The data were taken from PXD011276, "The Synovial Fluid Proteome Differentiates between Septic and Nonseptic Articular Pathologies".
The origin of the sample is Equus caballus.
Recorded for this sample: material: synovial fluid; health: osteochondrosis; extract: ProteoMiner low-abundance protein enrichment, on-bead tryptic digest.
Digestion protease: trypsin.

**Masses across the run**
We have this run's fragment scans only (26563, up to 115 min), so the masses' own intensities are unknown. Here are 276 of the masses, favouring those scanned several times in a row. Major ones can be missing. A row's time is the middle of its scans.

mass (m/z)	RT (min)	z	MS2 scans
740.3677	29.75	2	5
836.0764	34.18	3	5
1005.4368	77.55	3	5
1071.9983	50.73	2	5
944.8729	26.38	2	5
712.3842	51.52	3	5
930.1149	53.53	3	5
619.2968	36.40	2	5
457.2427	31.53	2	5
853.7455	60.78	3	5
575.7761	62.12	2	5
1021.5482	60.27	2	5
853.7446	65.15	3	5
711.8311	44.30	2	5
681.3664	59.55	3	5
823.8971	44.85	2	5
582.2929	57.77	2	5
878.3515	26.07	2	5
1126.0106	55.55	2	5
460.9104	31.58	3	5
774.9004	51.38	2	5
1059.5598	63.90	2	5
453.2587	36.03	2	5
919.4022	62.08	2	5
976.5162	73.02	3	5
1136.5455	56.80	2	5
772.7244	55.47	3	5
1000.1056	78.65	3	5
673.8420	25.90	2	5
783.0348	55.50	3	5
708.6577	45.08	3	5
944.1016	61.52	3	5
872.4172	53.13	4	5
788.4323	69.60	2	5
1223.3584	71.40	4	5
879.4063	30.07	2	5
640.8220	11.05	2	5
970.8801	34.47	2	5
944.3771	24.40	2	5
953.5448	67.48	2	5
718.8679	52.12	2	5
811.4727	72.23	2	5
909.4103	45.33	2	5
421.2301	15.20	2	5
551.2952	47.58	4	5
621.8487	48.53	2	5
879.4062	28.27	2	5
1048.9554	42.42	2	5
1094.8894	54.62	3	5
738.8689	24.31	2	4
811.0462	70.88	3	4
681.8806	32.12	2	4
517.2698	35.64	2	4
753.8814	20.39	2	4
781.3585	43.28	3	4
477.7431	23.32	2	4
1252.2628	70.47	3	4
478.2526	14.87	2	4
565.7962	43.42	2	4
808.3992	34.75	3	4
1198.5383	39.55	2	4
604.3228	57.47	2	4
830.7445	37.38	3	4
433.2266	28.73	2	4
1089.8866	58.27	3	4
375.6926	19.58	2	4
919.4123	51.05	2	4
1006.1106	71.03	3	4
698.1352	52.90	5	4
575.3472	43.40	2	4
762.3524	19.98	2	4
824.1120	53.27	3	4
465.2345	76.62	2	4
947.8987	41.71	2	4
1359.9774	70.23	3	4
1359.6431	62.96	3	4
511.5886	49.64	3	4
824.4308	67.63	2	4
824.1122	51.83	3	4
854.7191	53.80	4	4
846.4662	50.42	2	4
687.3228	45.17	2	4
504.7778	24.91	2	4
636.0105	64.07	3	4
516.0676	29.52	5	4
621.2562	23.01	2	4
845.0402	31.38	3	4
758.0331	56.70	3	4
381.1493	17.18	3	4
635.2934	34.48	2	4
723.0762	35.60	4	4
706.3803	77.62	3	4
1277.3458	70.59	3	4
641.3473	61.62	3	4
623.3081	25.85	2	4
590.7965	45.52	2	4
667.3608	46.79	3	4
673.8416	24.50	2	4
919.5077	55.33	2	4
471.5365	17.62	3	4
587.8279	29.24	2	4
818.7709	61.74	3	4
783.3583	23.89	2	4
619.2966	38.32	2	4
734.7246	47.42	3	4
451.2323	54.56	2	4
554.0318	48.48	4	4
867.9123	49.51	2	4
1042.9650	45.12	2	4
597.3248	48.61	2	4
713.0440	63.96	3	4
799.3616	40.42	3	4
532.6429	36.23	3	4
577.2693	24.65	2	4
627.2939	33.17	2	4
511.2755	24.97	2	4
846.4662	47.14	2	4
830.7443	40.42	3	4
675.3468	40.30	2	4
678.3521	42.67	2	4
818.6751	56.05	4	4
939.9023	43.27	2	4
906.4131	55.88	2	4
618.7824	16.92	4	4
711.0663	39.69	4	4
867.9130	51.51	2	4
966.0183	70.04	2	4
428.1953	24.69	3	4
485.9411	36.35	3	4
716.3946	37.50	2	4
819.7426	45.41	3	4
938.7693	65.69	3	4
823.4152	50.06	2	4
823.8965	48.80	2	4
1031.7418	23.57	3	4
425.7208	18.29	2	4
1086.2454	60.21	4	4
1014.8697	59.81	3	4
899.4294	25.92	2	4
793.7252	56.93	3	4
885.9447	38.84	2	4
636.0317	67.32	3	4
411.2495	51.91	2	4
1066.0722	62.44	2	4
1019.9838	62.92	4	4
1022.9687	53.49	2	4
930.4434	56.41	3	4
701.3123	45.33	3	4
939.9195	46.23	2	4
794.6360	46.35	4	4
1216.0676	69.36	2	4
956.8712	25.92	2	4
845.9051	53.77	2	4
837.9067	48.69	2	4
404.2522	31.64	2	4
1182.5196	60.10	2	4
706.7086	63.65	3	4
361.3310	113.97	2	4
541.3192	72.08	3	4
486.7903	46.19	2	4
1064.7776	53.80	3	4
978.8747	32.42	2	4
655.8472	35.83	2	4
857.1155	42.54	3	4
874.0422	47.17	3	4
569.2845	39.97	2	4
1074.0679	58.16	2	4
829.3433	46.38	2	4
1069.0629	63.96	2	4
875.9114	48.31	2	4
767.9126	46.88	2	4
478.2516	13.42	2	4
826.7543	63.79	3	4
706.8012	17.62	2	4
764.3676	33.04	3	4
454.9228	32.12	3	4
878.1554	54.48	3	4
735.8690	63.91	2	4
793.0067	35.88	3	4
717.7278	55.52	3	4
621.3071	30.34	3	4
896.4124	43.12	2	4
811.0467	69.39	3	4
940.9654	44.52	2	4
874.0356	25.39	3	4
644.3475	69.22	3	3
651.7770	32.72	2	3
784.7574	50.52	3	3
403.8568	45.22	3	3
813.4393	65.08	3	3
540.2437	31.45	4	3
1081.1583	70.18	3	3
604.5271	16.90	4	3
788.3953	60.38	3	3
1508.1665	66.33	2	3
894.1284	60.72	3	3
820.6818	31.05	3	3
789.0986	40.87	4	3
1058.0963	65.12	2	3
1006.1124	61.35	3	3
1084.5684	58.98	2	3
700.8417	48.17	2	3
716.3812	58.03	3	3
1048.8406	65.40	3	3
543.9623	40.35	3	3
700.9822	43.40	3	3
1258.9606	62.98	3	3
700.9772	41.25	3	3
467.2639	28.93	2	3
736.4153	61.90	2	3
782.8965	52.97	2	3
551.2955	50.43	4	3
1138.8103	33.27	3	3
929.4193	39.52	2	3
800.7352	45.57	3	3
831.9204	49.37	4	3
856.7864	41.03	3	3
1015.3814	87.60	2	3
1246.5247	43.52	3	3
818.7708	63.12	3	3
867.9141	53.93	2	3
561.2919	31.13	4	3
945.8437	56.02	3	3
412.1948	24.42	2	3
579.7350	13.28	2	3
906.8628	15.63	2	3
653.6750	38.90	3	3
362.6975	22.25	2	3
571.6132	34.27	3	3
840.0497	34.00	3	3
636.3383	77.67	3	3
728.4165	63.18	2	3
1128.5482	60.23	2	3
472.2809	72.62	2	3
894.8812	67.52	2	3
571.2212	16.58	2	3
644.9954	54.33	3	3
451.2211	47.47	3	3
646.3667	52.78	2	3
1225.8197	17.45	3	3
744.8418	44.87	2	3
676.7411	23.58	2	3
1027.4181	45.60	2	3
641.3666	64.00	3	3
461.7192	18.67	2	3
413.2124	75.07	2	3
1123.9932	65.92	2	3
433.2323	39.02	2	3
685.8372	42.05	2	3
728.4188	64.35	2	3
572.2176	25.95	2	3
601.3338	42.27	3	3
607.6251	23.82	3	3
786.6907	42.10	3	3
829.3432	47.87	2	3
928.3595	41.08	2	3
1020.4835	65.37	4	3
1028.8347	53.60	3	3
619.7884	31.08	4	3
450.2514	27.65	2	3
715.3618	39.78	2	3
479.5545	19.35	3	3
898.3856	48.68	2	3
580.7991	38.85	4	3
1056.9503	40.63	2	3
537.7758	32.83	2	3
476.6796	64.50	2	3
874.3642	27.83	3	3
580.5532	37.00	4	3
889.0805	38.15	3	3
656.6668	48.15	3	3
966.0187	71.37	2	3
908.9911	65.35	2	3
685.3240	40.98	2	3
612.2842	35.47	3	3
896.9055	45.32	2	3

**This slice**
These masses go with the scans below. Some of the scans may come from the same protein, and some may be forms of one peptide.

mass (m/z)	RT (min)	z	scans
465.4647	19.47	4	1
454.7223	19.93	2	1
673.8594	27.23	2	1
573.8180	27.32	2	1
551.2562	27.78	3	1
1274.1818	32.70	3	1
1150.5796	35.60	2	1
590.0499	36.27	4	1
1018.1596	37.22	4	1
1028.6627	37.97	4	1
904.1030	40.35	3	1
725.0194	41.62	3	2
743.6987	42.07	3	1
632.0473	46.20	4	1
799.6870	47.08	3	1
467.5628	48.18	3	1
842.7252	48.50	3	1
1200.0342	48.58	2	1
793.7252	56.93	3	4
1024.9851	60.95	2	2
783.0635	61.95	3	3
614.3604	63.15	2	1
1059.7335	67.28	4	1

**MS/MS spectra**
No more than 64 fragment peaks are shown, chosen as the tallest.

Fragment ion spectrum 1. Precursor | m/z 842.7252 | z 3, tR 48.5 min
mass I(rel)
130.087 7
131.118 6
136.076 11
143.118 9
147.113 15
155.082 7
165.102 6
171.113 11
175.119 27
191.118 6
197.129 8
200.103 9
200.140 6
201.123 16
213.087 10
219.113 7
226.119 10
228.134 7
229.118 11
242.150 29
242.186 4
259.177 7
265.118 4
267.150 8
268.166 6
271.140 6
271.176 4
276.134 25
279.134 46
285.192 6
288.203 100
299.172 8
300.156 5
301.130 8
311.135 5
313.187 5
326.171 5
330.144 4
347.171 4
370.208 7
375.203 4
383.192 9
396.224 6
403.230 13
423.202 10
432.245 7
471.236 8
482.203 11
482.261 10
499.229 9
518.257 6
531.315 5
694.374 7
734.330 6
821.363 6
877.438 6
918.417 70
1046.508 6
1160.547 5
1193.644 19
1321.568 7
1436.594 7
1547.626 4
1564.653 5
Candidate sequences: {"AGLQAFFQVQDC(+57.02)N(+0.98)KPSSEDDIR": "probable, 95%"}
Protein: Ceruloplasmin (CP, F6PQ46)
Explained peaks: internal-GL-CO (143.12); internal-GL (171.11); y1 (175.12); internal-AF-CO (191.12); internal-QA (200.10); internal-QV-CO (200.14); internal-DI-CO (201.12); internal-AF (219.11); internal-QV (228.13); internal-DI (229.12); b3 (242.15); y2-NH3 (271.18); internal-FQ (276.13); y2 (288.20); internal-GLQ (299.17); internal-LQA (313.19); internal-QAF (347.17); b4 (370.21); internal-FQV (375.20); y3 (403.23); internal-FFQ (423.20); y4 (518.26); y6 (734.33); y7 (821.36); y8 (918.42); y9 (1046.51); y11 (1321.57); y12 (1436.59); y13-NH3 (1547.63); y13 (1564.65)

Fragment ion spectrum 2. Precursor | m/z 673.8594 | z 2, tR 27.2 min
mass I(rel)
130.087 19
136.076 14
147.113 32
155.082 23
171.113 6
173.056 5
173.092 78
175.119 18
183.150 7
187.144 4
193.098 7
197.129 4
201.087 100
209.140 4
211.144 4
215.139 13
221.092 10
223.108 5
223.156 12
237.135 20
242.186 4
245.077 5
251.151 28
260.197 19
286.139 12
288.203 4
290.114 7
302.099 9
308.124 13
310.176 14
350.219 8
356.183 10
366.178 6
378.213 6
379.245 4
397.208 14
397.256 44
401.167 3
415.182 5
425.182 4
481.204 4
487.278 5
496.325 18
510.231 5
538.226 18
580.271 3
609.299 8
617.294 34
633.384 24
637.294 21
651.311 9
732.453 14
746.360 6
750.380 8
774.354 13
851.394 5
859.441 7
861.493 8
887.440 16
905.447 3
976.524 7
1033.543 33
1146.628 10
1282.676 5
Candidate sequences: {"AEIGDEVHVHLK": "confident, 99%"}
Protein: Ceruloplasmin (CP, F6PQ46)
Explained peaks: y1-NH3 (130.09); y1 (147.11); internal-IG (171.11); internal-GD (173.06); a2 (173.09); b2 (201.09); internal-VH-CO (209.14); internal-HL-CO (223.16); internal-VH (237.14); y2-H2O (242.19); internal-DE (245.08); internal-HL (251.15); y2 (260.20); internal-IGD (286.14); internal-GDE (302.10); internal-VHL (350.22); internal-EVH (366.18); y3-H2O (379.25); y3 (397.26); internal-GDEV (401.17); internal-EIGD (415.18); internal-DEVH (481.20); internal-HVHL (487.28); y4 (496.33); y5 (633.38); y6 (732.45); b8 (851.39); y7 (861.49); y8 (976.52); y9 (1033.54); y10 (1146.63)

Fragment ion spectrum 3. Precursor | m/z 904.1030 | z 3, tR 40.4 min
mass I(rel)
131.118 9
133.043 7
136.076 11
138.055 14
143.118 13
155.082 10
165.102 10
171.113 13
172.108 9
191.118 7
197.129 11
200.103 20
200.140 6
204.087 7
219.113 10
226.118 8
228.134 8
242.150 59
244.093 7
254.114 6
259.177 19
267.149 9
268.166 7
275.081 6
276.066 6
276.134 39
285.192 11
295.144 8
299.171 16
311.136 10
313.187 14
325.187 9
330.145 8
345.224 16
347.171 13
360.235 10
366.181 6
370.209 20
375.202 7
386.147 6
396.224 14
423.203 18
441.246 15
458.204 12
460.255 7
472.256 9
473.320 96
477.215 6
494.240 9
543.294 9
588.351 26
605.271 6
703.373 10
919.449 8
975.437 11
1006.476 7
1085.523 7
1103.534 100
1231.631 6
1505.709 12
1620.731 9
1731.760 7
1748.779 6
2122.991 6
Compared with scan 1, this peptide measures about 184.13 Da heavier. Shared peaks include scan 1's b3 and b4. Moved by the same mass: scan 1's y11 to 1505.71 (y13 here), y12 to 1620.73 (y14 here), y13 to 1748.78 (y15 here).
Candidate sequences: {"AGLQAFFQVQDC(+57.02)NKPSSEDDIRGK": "confident, 99%"}
Protein: Ceruloplasmin (CP, F6PQ46)
Explained peaks: immonium C(cam) (133.04); internal-GL-CO (143.12); internal-GL (171.11); y3-NH3 2+ (172.11); internal-AF-CO (191.12); internal-QA (200.10); internal-QV-CO (200.14); internal-AF (219.11); internal-QV (228.13); b3 (242.15); internal-QD (244.09); internal-FF-CO (267.15); internal-C(+57.02)N (275.08); internal-DC(+57.02) (276.07); internal-FQ (276.13); internal-FF (295.14); internal-GLQ (299.17); internal-LQA (313.19); internal-QAF (347.17); y3 (360.24); internal-AFF (366.18); b4 (370.21); internal-FQV (375.20); internal-FFQ (423.20); b5 (441.25); internal-LQAF (460.26); y4 (473.32); internal-QAFF (494.24); y5 (588.35); y6 (703.37); y8 (919.45); y9 (1006.48); y10-H2O (1085.52); y10 (1103.53); y11 (1231.63); y13 (1505.71); y14 (1620.73); y15-NH3 (1731.76); y15 (1748.78)

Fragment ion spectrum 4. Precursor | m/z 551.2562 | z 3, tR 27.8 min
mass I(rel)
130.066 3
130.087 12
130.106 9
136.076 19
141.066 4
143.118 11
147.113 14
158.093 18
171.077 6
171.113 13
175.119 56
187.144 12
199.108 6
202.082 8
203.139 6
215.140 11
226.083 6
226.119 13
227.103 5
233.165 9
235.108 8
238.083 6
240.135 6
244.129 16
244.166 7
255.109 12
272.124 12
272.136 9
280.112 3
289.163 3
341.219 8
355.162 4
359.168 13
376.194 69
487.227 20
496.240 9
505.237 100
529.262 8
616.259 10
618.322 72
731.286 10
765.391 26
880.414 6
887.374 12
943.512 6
Candidate sequences: {"(+57.02)-VDKENEDFLESNR": "likely, 75%"}
Protein: Ceruloplasmin (CP, F6PQ46), if the peptide is right
Explained peaks: y1-NH3 (158.09); y1 (175.12); internal-SN (202.08); a2 (244.13); b2 (272.12); y2-NH3 (272.14); y2 (289.16); y3-NH3 (359.17); y3 (376.19); y4-H2O (487.23); y4 (505.24); b4 (529.26); y5 (618.32); y6 (765.39); y7 (880.41); b7 (887.37)

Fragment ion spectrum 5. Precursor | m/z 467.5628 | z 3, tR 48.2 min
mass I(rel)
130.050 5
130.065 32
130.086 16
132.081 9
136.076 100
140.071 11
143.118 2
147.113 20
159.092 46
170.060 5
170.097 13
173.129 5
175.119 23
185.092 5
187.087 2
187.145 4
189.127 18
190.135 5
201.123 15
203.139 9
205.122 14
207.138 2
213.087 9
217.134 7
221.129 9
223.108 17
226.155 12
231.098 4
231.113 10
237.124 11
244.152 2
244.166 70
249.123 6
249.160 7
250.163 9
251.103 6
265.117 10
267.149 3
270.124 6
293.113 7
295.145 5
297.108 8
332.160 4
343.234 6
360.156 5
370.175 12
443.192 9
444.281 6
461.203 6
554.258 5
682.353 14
Candidate sequences: {"ETFTYEWTVPK": "confident, 99%"}
Protein: Ceruloplasmin (CP, F6PQ46)
Explained peaks: y1-NH3 (130.09); immonium Y (136.08); y1 (147.11); immonium W (159.09); internal-TV-CO (173.13); internal-TV (201.12); b2-H2O (213.09); internal-TF-CO (221.13); y2-H2O (226.16); b2 (231.10); internal-TF-H2O (231.11); internal-TY-CO (237.12); y2 (244.17); internal-TF (249.12); internal-TY (265.12); internal-YE (293.11); y3 (343.23); b3-H2O (360.16); y4 (444.28); b4-H2O (461.20)

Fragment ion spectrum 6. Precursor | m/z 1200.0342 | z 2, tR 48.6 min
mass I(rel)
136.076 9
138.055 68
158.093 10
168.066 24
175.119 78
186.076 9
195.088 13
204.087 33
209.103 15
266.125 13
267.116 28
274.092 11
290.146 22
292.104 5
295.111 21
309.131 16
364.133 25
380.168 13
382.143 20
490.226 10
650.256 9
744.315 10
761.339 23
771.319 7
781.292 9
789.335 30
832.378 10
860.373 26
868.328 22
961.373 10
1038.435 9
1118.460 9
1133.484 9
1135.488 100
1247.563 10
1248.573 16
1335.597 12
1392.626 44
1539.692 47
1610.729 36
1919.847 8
Candidate sequences: {"MYSVNGHAFGSLPGLSMC(+57.02)AEDR": "confident, 99%"}
Protein: Ceruloplasmin (CP, F6PQ46)
Explained peaks: immonium Y (136.08); y1-NH3 (158.09); y1 (175.12); internal-GH (195.09); internal-HA (209.10); internal-GHA (266.13); a2 (267.12); y2 (290.15); b2 (295.11); internal-NGH (309.13); b3-H2O (364.13); internal-NGHA (380.17); b3 (382.14); y4 (490.23); y5 (650.26); y14-H2O 2+ (761.34); b7-H2O (771.32); y6 (781.29); b7 (789.34); a8 (832.38); b8 (860.37); y7 (868.33); y9 (1038.44); y10-NH3 (1118.46); b11-H2O (1133.48); y10 (1135.49); b12-NH3 (1247.56); y11 (1248.57); y12 (1335.60); y13 (1392.63); y14 (1539.69); y15 (1610.73)

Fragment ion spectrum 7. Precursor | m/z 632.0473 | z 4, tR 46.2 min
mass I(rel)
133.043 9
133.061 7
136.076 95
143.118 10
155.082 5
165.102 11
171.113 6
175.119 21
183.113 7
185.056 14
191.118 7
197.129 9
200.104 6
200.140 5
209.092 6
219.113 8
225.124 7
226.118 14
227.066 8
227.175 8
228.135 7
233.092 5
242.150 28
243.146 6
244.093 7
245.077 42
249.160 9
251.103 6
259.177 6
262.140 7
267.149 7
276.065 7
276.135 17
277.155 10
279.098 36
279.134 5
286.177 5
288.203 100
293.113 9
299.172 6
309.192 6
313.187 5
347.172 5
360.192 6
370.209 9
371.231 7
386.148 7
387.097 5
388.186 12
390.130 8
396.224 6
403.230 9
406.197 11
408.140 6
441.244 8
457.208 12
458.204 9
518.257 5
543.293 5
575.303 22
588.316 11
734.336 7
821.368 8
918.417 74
Compared with scan 1, the neutral mass is about 0.99 Da lighter. Shared peaks include scan 1's b4, y1, y2, y3, y4, y6, y7 and y8.
Candidate sequences: {"AGLQAFFQVQDC(+57.02)NKPSSEDDIR": "confident, 99%"}
Protein: Ceruloplasmin (CP, F6PQ46)
Explained peaks: immonium C(cam) (133.04); y1 (175.12); b3 (242.15); y2 (288.20); internal-GLQ (299.17); internal-LQA (313.19); internal-QAF (347.17); b4 (370.21); y3 (403.23); b5 (441.24); y4 (518.26); b6 (588.32); y6 (734.34); y7 (821.37); y8 (918.42)

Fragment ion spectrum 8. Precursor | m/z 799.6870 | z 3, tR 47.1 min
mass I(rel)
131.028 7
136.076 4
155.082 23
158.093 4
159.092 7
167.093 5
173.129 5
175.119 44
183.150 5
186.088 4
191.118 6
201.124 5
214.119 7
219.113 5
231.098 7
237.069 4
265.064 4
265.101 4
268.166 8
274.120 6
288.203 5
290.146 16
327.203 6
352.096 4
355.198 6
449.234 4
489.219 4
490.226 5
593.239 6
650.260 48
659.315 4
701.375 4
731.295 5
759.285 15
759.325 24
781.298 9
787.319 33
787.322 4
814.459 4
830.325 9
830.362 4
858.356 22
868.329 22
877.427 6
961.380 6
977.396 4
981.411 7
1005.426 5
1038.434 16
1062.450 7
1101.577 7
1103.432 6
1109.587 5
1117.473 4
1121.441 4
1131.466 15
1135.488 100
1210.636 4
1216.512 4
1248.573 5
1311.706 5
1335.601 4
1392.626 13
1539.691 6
Relative to scan 6, the neutral mass is about 2.01 Da lighter. Shared peaks include that scan's y6, y7, y9, y10, y11, y12, y13 and y14. Moved by the same mass: scan 6's b7 to 787.32, b8 to 858.36.
Candidate sequences: {"M(+15.99)YS(-18.01)VNGHAFGSLPGLSMC(+57.02)AEDR": "probable, 85%"}
Protein: Ceruloplasmin (CP, F6PQ46)
Explained peaks: immonium Y (136.08); internal-PG (155.08); y1-NH3 (158.09); internal-SL-CO (173.13); y1 (175.12); internal-AF-CO (191.12); internal-SL (201.12); internal-VN (214.12); internal-AF (219.11); internal-LPG (268.17); y2 (290.15); internal-GSLP (355.20); y4 (490.23); b5 (593.24); b6 (650.26); a7 (759.33); y6 (781.30); b7 (787.32); a8 (830.36); b8 (858.36); y7 (868.33); y8 (981.41); b9 (1005.43); y9 (1038.43); b10 (1062.45); y10-H2O (1117.47); b11-H2O (1131.47); y10 (1135.49); y11 (1248.57); y12 (1335.60); y13 (1392.63); y14 (1539.69)

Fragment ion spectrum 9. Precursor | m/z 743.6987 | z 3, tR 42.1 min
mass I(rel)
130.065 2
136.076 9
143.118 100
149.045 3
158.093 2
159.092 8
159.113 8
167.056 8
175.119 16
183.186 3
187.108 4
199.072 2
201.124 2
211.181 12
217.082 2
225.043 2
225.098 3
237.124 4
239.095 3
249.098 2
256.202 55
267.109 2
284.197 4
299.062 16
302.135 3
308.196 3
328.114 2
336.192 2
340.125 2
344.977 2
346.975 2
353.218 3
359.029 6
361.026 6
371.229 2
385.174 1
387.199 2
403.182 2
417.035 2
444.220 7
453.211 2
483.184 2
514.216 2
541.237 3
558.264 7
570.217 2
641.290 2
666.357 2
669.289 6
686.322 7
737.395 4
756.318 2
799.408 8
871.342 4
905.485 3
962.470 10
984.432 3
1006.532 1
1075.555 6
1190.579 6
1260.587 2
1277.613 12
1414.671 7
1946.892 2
Candidate sequences: {"(+57.02)-LISVDTEHSDIYLQNGPDR": "likely, 75%"}
Protein: Ceruloplasmin (CP, F6PQ46), if the peptide is right
Explained peaks: immonium Y (136.08); a1 (143.12); y1-NH3 (158.09); internal-SV-CO (159.11); y1 (175.12); internal-SV (187.11); internal-DT-H2O (199.07); internal-IS (201.12); internal-DT (217.08); internal-HS (225.10); internal-EH-H2O (249.10); a2 (256.20); internal-EH (267.11); b2 (284.20); internal-SVD (302.14); internal-HSD (340.13); b3-H2O (353.22); b3 (371.23); y3 (387.20); internal-SVDT (403.18); y4 (444.22); internal-HSDI (453.21); internal-DTEH (483.18); y5-NH3 (541.24); y5 (558.26); y6 (686.32); y7 (799.41); y8 (962.47); y9 (1075.56); y10 (1190.58); y11-NH3 (1260.59); y11 (1277.61); y12 (1414.67)

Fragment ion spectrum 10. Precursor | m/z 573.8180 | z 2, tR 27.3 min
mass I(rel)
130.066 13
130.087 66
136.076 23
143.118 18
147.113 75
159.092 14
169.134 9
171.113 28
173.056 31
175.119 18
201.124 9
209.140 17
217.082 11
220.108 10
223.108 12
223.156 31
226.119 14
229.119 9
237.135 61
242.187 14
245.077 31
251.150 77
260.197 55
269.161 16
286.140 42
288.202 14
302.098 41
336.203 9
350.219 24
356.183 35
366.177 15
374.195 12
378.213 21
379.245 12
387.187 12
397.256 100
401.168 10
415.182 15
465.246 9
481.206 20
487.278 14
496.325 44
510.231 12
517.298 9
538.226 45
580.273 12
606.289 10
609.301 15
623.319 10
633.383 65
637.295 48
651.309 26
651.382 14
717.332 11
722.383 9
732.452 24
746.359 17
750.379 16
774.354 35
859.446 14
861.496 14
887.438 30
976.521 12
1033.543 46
Against scan 2, this peptide measures about 200.08 Da lighter. Shared peaks include scan 2's y2, y3, y4, y5, y6, y7, y8 and y9. Moved by the same mass: that scan's b8 to 651.31 (b6 here).
Candidate sequences: {"IGDEVHVHLK": "confident, 99%"}
Protein: Ceruloplasmin (CP, F6PQ46)
Explained peaks: y1-NH3 (130.09); a2 (143.12); y1 (147.11); b2 (171.11); internal-GD (173.06); internal-EV-CO (201.12); internal-VH-CO (209.14); internal-DE-CO (217.08); internal-HL-CO (223.16); internal-EV (229.12); internal-VH (237.14); y2-H2O (242.19); internal-DE (245.08); internal-HL (251.15); y2 (260.20); b3 (286.14); internal-GDE (302.10); internal-VHV (336.20); internal-VHL (350.22); internal-EVH (366.18); internal-HVH (374.20); y3-H2O (379.25); a4 (387.19); y3 (397.26); internal-GDEV (401.17); b4 (415.18); internal-EVHV (465.25); internal-DEVH (481.21); internal-HVHL (487.28); y4 (496.33); a6 (623.32); y5 (633.38); b6 (651.31); a7 (722.38); y6 (732.45); b7 (750.38); a8 (859.45); y7 (861.50); b8 (887.44); y8 (976.52); y9 (1033.54)

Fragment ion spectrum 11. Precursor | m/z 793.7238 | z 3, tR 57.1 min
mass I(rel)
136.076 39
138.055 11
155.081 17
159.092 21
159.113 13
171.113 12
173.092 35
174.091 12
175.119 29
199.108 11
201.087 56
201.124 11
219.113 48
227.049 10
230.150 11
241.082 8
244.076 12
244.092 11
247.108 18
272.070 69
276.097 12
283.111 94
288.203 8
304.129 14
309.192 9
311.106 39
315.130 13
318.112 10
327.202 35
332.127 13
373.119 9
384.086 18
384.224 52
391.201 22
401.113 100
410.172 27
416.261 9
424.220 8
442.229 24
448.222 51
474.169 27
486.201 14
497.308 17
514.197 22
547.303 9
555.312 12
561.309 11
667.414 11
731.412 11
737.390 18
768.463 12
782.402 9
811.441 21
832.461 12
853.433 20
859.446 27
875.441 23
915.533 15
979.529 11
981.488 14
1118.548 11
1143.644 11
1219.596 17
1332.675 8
Candidate sequences: {"M(+15.99)YYSAVDPTKDIFTGLIGPM(+15.99)K": "probable, 90%"}
Protein: Ceruloplasmin (CP, F6PQ46)
Explained peaks: immonium Y (136.08); y2-CH4SO (230.15); b2-CH4SO (247.11); a2 (283.11); b2 (311.11); y3-CH4SO (327.20); y4-CH4SO (384.22); y3 (391.20); b3-CH4SO (410.17); internal-DPTK (442.23); y4 (448.22); b3 (474.17); y5-CH4SO (497.31); internal-PTKDI (555.31); y5 (561.31); y7-CH4SO (667.41); y7 (731.41); y8-CH4SO (768.46); y8 (832.46); y9-CH4SO (915.53); y9 (979.53); y11-CH4SO (1143.64)
Another precursor seems to contribute: AEMADQAAAWLTHQAGFQGAFR, charge 3, m/z 793.04; its peaks: y1 (175.12); b2 (201.09); b3 (332.13); y8 (853.43); y9 (981.49); y10 (1118.55); y11 (1219.60); y12 (1332.68)

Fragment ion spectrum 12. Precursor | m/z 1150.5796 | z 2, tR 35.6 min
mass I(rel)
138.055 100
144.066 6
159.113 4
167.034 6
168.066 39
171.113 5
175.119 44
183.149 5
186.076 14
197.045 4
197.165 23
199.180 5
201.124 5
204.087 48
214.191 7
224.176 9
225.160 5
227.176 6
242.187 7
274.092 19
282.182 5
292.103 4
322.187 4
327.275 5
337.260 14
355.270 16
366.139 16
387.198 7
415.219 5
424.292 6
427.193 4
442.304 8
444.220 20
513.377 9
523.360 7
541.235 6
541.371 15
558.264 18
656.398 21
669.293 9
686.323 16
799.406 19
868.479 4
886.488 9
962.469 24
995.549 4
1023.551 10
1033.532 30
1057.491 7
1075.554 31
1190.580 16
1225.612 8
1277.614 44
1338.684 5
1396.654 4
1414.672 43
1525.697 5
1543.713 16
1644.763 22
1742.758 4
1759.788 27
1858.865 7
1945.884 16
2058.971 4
Candidate sequences: {"KLISVDTEHSDIYLQNGPDR": "confident, 99%"}
Protein: Ceruloplasmin (CP, F6PQ46)
Explained peaks: y1 (175.12); internal-LI-CO (199.18); internal-IS (201.12); a2 (214.19); b2-H2O (224.18); b2-NH3 (225.16); internal-LI (227.18); b2 (242.19); a3 (327.28); b3-H2O (337.26); b3 (355.27); y3 (387.20); internal-ISVD (415.22); b4-H2O (424.29); y4-NH3 (427.19); b4 (442.30); y4 (444.22); a5 (513.38); b5-H2O (523.36); y5-NH3 (541.24); b5 (541.37); y5 (558.26); b6 (656.40); y6-NH3 (669.29); y6 (686.32); y7 (799.41); b8-H2O (868.48); b8 (886.49); y8 (962.47); a9 (995.55); b9 (1023.55); y9 (1075.55); y10 (1190.58); b11 (1225.61); y11 (1277.61); b12 (1338.68); y12-H2O (1396.65); y12 (1414.67); y13-H2O (1525.70); y13 (1543.71); y14 (1644.76); y15-NH3 (1742.76); y15 (1759.79); y16 (1858.87); y17 (1945.88); y18 (2058.97)

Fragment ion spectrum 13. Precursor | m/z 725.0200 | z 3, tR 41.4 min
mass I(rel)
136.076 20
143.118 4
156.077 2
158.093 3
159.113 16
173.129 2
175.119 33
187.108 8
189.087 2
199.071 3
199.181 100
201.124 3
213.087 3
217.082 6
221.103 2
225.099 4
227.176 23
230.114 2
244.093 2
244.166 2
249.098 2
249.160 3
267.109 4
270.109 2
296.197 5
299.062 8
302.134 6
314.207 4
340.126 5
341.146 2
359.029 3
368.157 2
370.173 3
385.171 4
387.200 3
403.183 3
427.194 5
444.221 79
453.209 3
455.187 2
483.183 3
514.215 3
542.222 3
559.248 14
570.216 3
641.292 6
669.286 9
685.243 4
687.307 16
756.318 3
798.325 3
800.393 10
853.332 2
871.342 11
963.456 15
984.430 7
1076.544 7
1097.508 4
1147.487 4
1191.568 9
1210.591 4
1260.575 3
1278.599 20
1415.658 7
Relative to scan 12, the neutral mass is about 127.11 Da lighter. Shared peaks include that scan's y1, y3 and y4.
Candidate sequences: {"LISVDTEHSDIYLQN(+0.98)GPDR": "confident, 99%"}
Protein: Ceruloplasmin (CP, F6PQ46)
Explained peaks: immonium Y (136.08); y1-NH3 (158.09); internal-SV-CO (159.11); internal-IS-CO (173.13); y1 (175.12); internal-SV (187.11); internal-DT-CO (189.09); internal-DT-H2O (199.07); a2 (199.18); internal-IS (201.12); internal-PD (213.09); internal-DT (217.08); internal-HS (225.10); b2 (227.18); internal-QN(+0.98) (244.09); internal-EH-H2O (249.10); internal-EH (267.11); internal-N(+0.98)GP (270.11); b3-H2O (296.20); internal-SVD (302.13); b3 (314.21); internal-HSD (340.13); internal-TEH (368.16); y3-NH3 (370.17); y3 (387.20); internal-SVDT (403.18); y4-NH3 (427.19); y4 (444.22); internal-HSDI (453.21); internal-TEHS (455.19); internal-DTEH (483.18); y5-NH3 (542.22); y5 (559.25); y6 (687.31); y7 (800.39); y8 (963.46); y9 (1076.54); b10 (1097.51); y10 (1191.57); b11 (1210.59); y11 (1278.60); y12 (1415.66)

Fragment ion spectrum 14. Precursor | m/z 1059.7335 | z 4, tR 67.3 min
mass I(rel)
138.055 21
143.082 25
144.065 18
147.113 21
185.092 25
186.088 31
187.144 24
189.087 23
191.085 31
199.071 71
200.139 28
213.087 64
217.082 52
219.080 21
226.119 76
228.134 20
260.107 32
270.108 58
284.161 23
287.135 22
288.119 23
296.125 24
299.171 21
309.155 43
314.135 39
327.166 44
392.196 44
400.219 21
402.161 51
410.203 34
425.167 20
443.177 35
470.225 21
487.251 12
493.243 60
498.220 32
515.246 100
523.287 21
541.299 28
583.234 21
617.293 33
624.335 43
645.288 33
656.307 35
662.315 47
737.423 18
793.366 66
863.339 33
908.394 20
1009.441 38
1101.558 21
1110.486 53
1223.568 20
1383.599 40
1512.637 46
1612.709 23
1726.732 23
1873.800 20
Candidate sequences: {"DTANLFPQTTLTLSMQPDTEGTFDVEC(+57.02)LTTDHYTGGMK": "probable, 90%"}
Protein: Ceruloplasmin (CP, F6PQ46)
Explained peaks: y1 (147.11); internal-PD-CO (185.09); internal-AN (186.09); a2 (189.09); internal-SM-CO (191.09); b2-H2O (199.07); internal-NL-CO (200.14); internal-PD (213.09); b2 (217.08); internal-SM (219.08); internal-PQ (226.12); internal-NL (228.13); internal-MQ (260.11); b3-H2O (270.11); internal-TAN (287.14); b3 (288.12); internal-PDT-H2O (296.13); internal-ANL (299.17); internal-PQT-H2O (309.16); internal-PDT (314.14); internal-PQT (327.17); y4 (392.20); internal-TANL (400.22); b4 (402.16); internal-PDTE (443.18); a5 (487.25); y5 (493.24); b5-NH3 (498.22); b5 (515.25); internal-PQTTL (541.30); b6-NH3 (645.29); y6 (656.31); b6 (662.32); y7 (793.37); y8 (908.39); y9 (1009.44); y10 (1110.49); y11 (1223.57); y12 (1383.60); y13 (1512.64); y15 (1726.73); y16 (1873.80)

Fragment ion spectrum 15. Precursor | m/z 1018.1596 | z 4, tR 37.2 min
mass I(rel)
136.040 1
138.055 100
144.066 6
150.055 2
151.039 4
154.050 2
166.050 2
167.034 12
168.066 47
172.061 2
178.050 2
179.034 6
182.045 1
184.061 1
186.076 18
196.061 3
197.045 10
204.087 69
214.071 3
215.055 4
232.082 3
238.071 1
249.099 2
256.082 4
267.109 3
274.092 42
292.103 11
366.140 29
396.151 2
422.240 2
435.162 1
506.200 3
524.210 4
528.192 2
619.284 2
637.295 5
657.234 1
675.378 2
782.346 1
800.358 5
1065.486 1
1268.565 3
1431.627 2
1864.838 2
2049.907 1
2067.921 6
Candidate sequences: {"EHEGAIYPDN(+2204.77)TTDFQK": "probable, 90%"}
Protein: Ceruloplasmin (CP, F6PQ46)
Explained peaks: HexNAc fragment (138.06); HexNAc fragment (144.07); HexNAc-2H2O (168.07); HexNAc-H2O (186.08); HexNAc (204.09); b2-H2O (249.10); b2 (267.11); NeuAc-H2O (274.09); NeuAc (292.10); HexHexNAc (366.14); b3 (396.15); y3 (422.24); b4-H2O (435.16); b5-H2O (506.20); b5 (524.21); Hex2HexNAc (528.19); b6-H2O (619.28); b6 (637.30); HexHexNAcNeuAc (657.23); b7-H2O (782.35); b7 (800.36); y9 (1065.49); Y0 (1864.84); Y1 (2067.92)

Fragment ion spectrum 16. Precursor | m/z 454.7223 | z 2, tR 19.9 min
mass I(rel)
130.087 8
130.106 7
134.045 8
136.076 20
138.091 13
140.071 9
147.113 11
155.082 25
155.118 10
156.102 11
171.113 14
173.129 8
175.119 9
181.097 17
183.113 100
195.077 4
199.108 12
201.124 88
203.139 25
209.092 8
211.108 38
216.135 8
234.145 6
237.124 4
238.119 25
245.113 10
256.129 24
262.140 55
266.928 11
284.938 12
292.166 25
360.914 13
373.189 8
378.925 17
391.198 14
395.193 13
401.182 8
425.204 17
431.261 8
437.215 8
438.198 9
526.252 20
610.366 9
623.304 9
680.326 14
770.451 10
Candidate sequences: {"EVGPTYKD": "confident, 99%"}
Protein: Ceruloplasmin (CP, F6PQ46)
Explained peaks: y1 (134.05); immonium Y (136.08); a2 (201.12); b2-H2O (211.11); internal-GPT-H2O (238.12); y2-NH3 (245.11); internal-GPT (256.13); y2 (262.14); y3 (425.20); y4 (526.25); y5 (623.30); y6 (680.33)

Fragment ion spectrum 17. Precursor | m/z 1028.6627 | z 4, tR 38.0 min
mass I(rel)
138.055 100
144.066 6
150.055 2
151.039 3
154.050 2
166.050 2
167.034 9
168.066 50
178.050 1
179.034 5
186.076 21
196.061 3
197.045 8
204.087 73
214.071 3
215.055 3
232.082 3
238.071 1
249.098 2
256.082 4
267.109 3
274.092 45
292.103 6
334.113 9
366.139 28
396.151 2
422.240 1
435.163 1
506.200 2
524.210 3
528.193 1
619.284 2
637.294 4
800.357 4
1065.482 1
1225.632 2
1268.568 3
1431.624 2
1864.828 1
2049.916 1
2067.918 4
Candidate sequences: {"EHEGAIYPDN(+2245.80)TTDFQK with an M+1 precursor": "probable, 90%"}
Protein: Ceruloplasmin (CP, F6PQ46)
Explained peaks: HexNAc fragment (138.06); HexNAc fragment (144.07); HexNAc-2H2O (168.07); HexNAc-H2O (186.08); HexNAc (204.09); b2-H2O (249.10); b2 (267.11); NeuAc-H2O (274.09); NeuAc (292.10); HexHexNAc (366.14); b3 (396.15); y3 (422.24); b4-H2O (435.16); b5-H2O (506.20); b5 (524.21); Hex2HexNAc (528.19); b6-H2O (619.28); b6 (637.29); b7 (800.36); y9 (1065.48); Y0 (1864.83); Y1 (2067.92)

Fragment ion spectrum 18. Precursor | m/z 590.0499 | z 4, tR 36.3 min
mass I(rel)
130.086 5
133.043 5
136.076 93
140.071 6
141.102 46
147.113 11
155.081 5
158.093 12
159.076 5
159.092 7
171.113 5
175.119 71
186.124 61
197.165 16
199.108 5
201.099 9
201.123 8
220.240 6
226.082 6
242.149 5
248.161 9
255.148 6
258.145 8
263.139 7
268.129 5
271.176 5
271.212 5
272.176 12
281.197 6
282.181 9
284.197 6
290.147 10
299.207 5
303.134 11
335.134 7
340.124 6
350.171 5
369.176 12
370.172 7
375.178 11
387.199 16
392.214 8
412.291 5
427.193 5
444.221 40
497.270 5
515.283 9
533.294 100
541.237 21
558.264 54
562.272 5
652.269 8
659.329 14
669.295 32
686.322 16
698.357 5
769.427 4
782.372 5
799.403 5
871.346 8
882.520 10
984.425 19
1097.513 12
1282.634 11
Against scan 12, the neutral mass is about 57.03 Da heavier. Recurring here: scan 12's y1, y3, y4, y5, y6 and y7. Shifted by that mass: scan 12's b2 to 299.21, b3 to 412.29, b11 to 1282.63.
Candidate sequences: {"(+57.02)-KLISVDTEHSDIYLQNGPDR": "probable, 85%"}
Protein: Ceruloplasmin (CP, F6PQ46)
Explained peaks: immonium Y (136.08); b2-H2O 2+ (141.10); internal-GP (155.08); y1-NH3 (158.09); y1 (175.12); b1 (186.12); internal-IS (201.12); internal-LQ (242.15); a2 (271.21); b2-H2O (281.20); b2-NH3 (282.18); y2 (290.15); b2 (299.21); internal-HSD (340.12); y3-NH3 (370.17); y3 (387.20); b3 (412.29); y4-NH3 (427.19); y4 (444.22); y5-NH3 (541.24); y5 (558.26); y6-NH3 (669.30); y6 (686.32); b12 2+ (698.36); y7-NH3 (782.37); y7 (799.40); b11 (1282.63)

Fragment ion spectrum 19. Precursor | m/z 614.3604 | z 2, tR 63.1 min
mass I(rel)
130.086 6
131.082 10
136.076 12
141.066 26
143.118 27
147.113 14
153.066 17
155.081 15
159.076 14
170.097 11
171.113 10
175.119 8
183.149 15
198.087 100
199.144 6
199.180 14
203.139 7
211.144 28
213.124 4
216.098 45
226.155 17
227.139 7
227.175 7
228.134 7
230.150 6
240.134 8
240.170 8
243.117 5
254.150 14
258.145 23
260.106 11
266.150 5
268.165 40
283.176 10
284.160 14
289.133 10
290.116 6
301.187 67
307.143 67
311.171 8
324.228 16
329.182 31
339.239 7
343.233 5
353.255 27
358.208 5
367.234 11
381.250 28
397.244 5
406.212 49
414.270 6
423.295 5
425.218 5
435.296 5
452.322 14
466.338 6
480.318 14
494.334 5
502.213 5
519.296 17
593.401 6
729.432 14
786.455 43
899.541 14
Candidate sequences: {"ASGLIGPLIVC(+57.02)K": "confident, 99%"}
Protein: Ceruloplasmin (CP, F6PQ46)
Explained peaks: y1-NH3 (130.09); a2 (131.08); b2-H2O (141.07); internal-GL-CO (143.12); y1 (147.11); internal-GP (155.08); b2 (159.08); internal-GL (171.11); internal-PL-CO (183.15); b3-H2O (198.09); internal-LI-CO (199.18); internal-PL (211.14); b3 (216.10); internal-LI (227.18); internal-SGL-H2O (240.13); internal-SGL (258.15); internal-VC(+57.02) (260.11); internal-IGP (268.17); y2-H2O (289.13); y2-NH3 (290.12); a4 (301.19); y2 (307.14); b4-H2O (311.17); internal-PLI (324.23); b4 (329.18); internal-LIGP (381.25); y3 (406.21); internal-PLIV (423.30); y4 (519.30); y6 (729.43); y7 (786.46); y8 (899.54)

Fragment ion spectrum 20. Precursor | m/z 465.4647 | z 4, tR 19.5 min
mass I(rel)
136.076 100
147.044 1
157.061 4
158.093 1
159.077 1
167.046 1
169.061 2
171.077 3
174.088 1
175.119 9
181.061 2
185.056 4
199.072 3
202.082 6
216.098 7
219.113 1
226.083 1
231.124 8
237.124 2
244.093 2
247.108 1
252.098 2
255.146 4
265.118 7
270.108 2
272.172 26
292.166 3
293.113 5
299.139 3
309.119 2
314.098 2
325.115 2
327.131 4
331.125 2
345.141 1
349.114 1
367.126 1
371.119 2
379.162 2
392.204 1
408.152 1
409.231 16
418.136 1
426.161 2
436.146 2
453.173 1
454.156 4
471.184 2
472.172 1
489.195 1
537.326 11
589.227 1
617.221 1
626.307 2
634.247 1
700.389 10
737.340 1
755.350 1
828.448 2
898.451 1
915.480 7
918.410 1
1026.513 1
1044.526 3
Candidate sequences: {"SNEGTYYESQYKHPR": "confident, 99%"}
Protein: Ceruloplasmin (CP, F6PQ46)
Explained peaks: immonium Y (136.08); y1-NH3 (158.09); internal-GT (159.08); a2 (174.09); y1 (175.12); b2-NH3 (185.06); b2 (202.08); internal-SQ (216.10); internal-NE-H2O (226.08); internal-TY-CO (237.12); internal-NE (244.09); internal-TY-H2O (247.11); y2-NH3 (255.15); internal-TY (265.12); y2 (272.17); internal-YK (292.17); internal-YE (293.11); b3-NH3 (314.10); internal-ESQ-H2O (327.13); b3 (331.13); internal-ESQ (345.14); b4-NH3 (371.12); internal-SQY (379.16); y3-NH3 (392.20); y3 (409.23); b5-H2O (471.18); b5-NH3 (472.17); b5 (489.20); y4 (537.33); b6-H2O (634.25); y5 (700.39); y6 (828.45); y7-NH3 (898.45); y7 (915.48); y8-H2O (1026.51); y8 (1044.53)

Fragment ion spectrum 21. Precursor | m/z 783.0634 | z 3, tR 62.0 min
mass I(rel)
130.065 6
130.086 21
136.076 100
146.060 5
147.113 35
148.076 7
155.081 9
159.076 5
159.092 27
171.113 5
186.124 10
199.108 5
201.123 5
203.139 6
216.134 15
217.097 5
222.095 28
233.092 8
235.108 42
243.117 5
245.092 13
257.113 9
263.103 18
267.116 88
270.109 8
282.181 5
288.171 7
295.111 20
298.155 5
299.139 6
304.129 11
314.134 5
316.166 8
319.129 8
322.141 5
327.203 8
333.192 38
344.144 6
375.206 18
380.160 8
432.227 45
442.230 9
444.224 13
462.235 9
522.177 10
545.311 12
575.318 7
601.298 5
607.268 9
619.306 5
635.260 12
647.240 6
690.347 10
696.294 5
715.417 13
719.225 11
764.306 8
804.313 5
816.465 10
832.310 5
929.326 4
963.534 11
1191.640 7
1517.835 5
Candidate sequences: {"MYYSAVDPTKDIFTGLIGPMK": "confident, 99%"}
Protein: Ceruloplasmin (CP, F6PQ46)
Explained peaks: y1-NH3 (130.09); immonium Y (136.08); y1 (147.11); internal-GP (155.08); internal-SA (159.08); internal-AV (171.11); internal-PT (199.11); a2 (267.12); b2 (295.11); internal-YSA-H2O (304.13); internal-DPT (314.13); internal-YSA (322.14); internal-PTK (327.20); y3 (375.21); y4 (432.23); internal-DPTK (442.23); y5 (545.31); y7 (715.42); y8 (816.47); y9 (963.53); y11 (1191.64); y14 (1517.84)

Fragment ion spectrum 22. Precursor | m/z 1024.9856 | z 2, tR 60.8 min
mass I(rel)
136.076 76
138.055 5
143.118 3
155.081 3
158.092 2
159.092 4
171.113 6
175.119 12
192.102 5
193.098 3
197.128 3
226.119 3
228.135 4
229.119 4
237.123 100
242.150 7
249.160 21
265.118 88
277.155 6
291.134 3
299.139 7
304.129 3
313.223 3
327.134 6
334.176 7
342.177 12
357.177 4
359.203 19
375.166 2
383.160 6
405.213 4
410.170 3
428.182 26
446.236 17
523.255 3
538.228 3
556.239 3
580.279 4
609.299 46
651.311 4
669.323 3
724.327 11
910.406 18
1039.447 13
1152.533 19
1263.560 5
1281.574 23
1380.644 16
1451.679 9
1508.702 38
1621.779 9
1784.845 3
Candidate sequences: {"TYYIGAVELEWDYSPSR": "confident, 99%"}
Protein: Ceruloplasmin (CP, F6PQ46)
Explained peaks: immonium Y (136.08); internal-IG-CO (143.12); y1-NH3 (158.09); immonium W (159.09); internal-IG (171.11); y1 (175.12); internal-GAV (228.14); internal-VE (229.12); a2 (237.12); internal-IGA (242.15); internal-YI-CO (249.16); b2 (265.12); internal-YI (277.16); internal-YY-CO (299.14); internal-YY (327.13); internal-YIG (334.18); y3-NH3 (342.18); internal-GAVE (357.18); y3 (359.20); internal-YIGA (405.21); b3-H2O (410.17); b3 (428.18); y4 (446.24); b4-H2O (523.26); b5-H2O (580.28); y5 (609.30); b6-H2O (651.31); b6 (669.32); y6 (724.33); y7 (910.41); y8 (1039.45); y9 (1152.53); y10-H2O (1263.56); y10 (1281.57); y11 (1380.64); y12 (1451.68); y13 (1508.70); y14 (1621.78); y15 (1784.85)

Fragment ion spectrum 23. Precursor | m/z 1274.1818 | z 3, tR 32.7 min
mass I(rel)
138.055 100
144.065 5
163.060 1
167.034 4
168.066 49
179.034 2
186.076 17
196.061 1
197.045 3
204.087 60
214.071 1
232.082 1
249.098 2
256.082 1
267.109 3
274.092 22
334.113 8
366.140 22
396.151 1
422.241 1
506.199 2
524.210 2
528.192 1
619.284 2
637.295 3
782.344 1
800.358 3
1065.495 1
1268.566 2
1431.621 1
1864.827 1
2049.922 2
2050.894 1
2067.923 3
Candidate sequences: {"EHEGAIYPDNTTDFQK plus an N-glycan near 1956 Da; its composition is open": "probable, 90%"}
Protein: Ceruloplasmin (CP, F6PQ46)
Explained peaks: HexNAc fragment (138.06); HexNAc fragment (144.07); HexNAc-2H2O (168.07); HexNAc-H2O (186.08); HexNAc (204.09); b2-H2O (249.10); b2 (267.11); HexHexNAc (366.14); b3 (396.15); y3 (422.24); b5-H2O (506.20); b5 (524.21); Hex2HexNAc (528.19); b6-H2O (619.28); b6 (637.30); b7-H2O (782.34); b7 (800.36); y9 (1065.50); Y0 (1864.83); Y1 (2067.92)

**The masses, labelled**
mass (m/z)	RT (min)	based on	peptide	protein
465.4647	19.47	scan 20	SNEGTYYESQYKHPR	Ceruloplasmin (F6PQ46)
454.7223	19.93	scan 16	EVGPTYKD	Ceruloplasmin (F6PQ46)
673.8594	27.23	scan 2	AEIGDEVHVHLK	Ceruloplasmin (F6PQ46)
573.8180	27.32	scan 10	IGDEVHVHLK	Ceruloplasmin (F6PQ46)
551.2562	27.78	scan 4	(+57.02)-VDKENEDFLESNR (uncertain)	Ceruloplasmin (F6PQ46), if the peptide is right
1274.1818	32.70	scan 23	EHEGAIYPDNTTDFQK carrying about 1956 Da of N-glycan of unsettled composition	Ceruloplasmin (F6PQ46)
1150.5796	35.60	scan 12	KLISVDTEHSDIYLQNGPDR	Ceruloplasmin (F6PQ46)
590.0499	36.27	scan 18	(+57.02)-KLISVDTEHSDIYLQNGPDR	Ceruloplasmin (F6PQ46)
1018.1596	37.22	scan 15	EHEGAIYPDN(+2204.77)TTDFQK	Ceruloplasmin (F6PQ46)
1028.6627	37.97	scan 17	EHEGAIYPDN(+2245.80)TTDFQK with an M+1 precursor	Ceruloplasmin (F6PQ46)
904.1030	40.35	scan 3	AGLQAFFQVQDC(+57.02)NKPSSEDDIRGK	Ceruloplasmin (F6PQ46)
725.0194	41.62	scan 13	LISVDTEHSDIYLQN(+0.98)GPDR	Ceruloplasmin (F6PQ46)
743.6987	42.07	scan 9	(+57.02)-LISVDTEHSDIYLQNGPDR (uncertain)	Ceruloplasmin (F6PQ46), if the peptide is right
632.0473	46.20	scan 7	AGLQAFFQVQDC(+57.02)NKPSSEDDIR	Ceruloplasmin (F6PQ46)
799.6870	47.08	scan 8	M(+15.99)YS(-18.01)VNGHAFGSLPGLSMC(+57.02)AEDR	Ceruloplasmin (F6PQ46)
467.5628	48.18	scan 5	ETFTYEWTVPK	Ceruloplasmin (F6PQ46)
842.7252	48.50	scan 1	AGLQAFFQVQDC(+57.02)N(+0.98)KPSSEDDIR	Ceruloplasmin (F6PQ46)
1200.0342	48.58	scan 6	MYSVNGHAFGSLPGLSMC(+57.02)AEDR	Ceruloplasmin (F6PQ46)
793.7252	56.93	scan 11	M(+15.99)YYSAVDPTKDIFTGLIGPM(+15.99)K	Ceruloplasmin (F6PQ46)
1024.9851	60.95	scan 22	TYYIGAVELEWDYSPSR	Ceruloplasmin (F6PQ46)
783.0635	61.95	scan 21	MYYSAVDPTKDIFTGLIGPMK	Ceruloplasmin (F6PQ46)
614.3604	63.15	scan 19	ASGLIGPLIVC(+57.02)K	Ceruloplasmin (F6PQ46)
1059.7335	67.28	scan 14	DTANLFPQTTLTLSMQPDTEGTFDVEC(+57.02)LTTDHYTGGMK	Ceruloplasmin (F6PQ46)

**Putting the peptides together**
- Scans 1, 2, 3, 5, 6, 7, 8, 10, 11, 12, 13, 14, 15, 16, 17, 18, 19, 20, 21, 22 and 23: 15 peptides of Ceruloplasmin (CP, F6PQ46). These scans cover residues 42-61, 98-109, 128-143, 189-200, 258-279, 345-368, 484-498, 512-530, 537-557, 672-709 and 733-749 of its 1066 residues. Scans 4 and 9 may belong here too.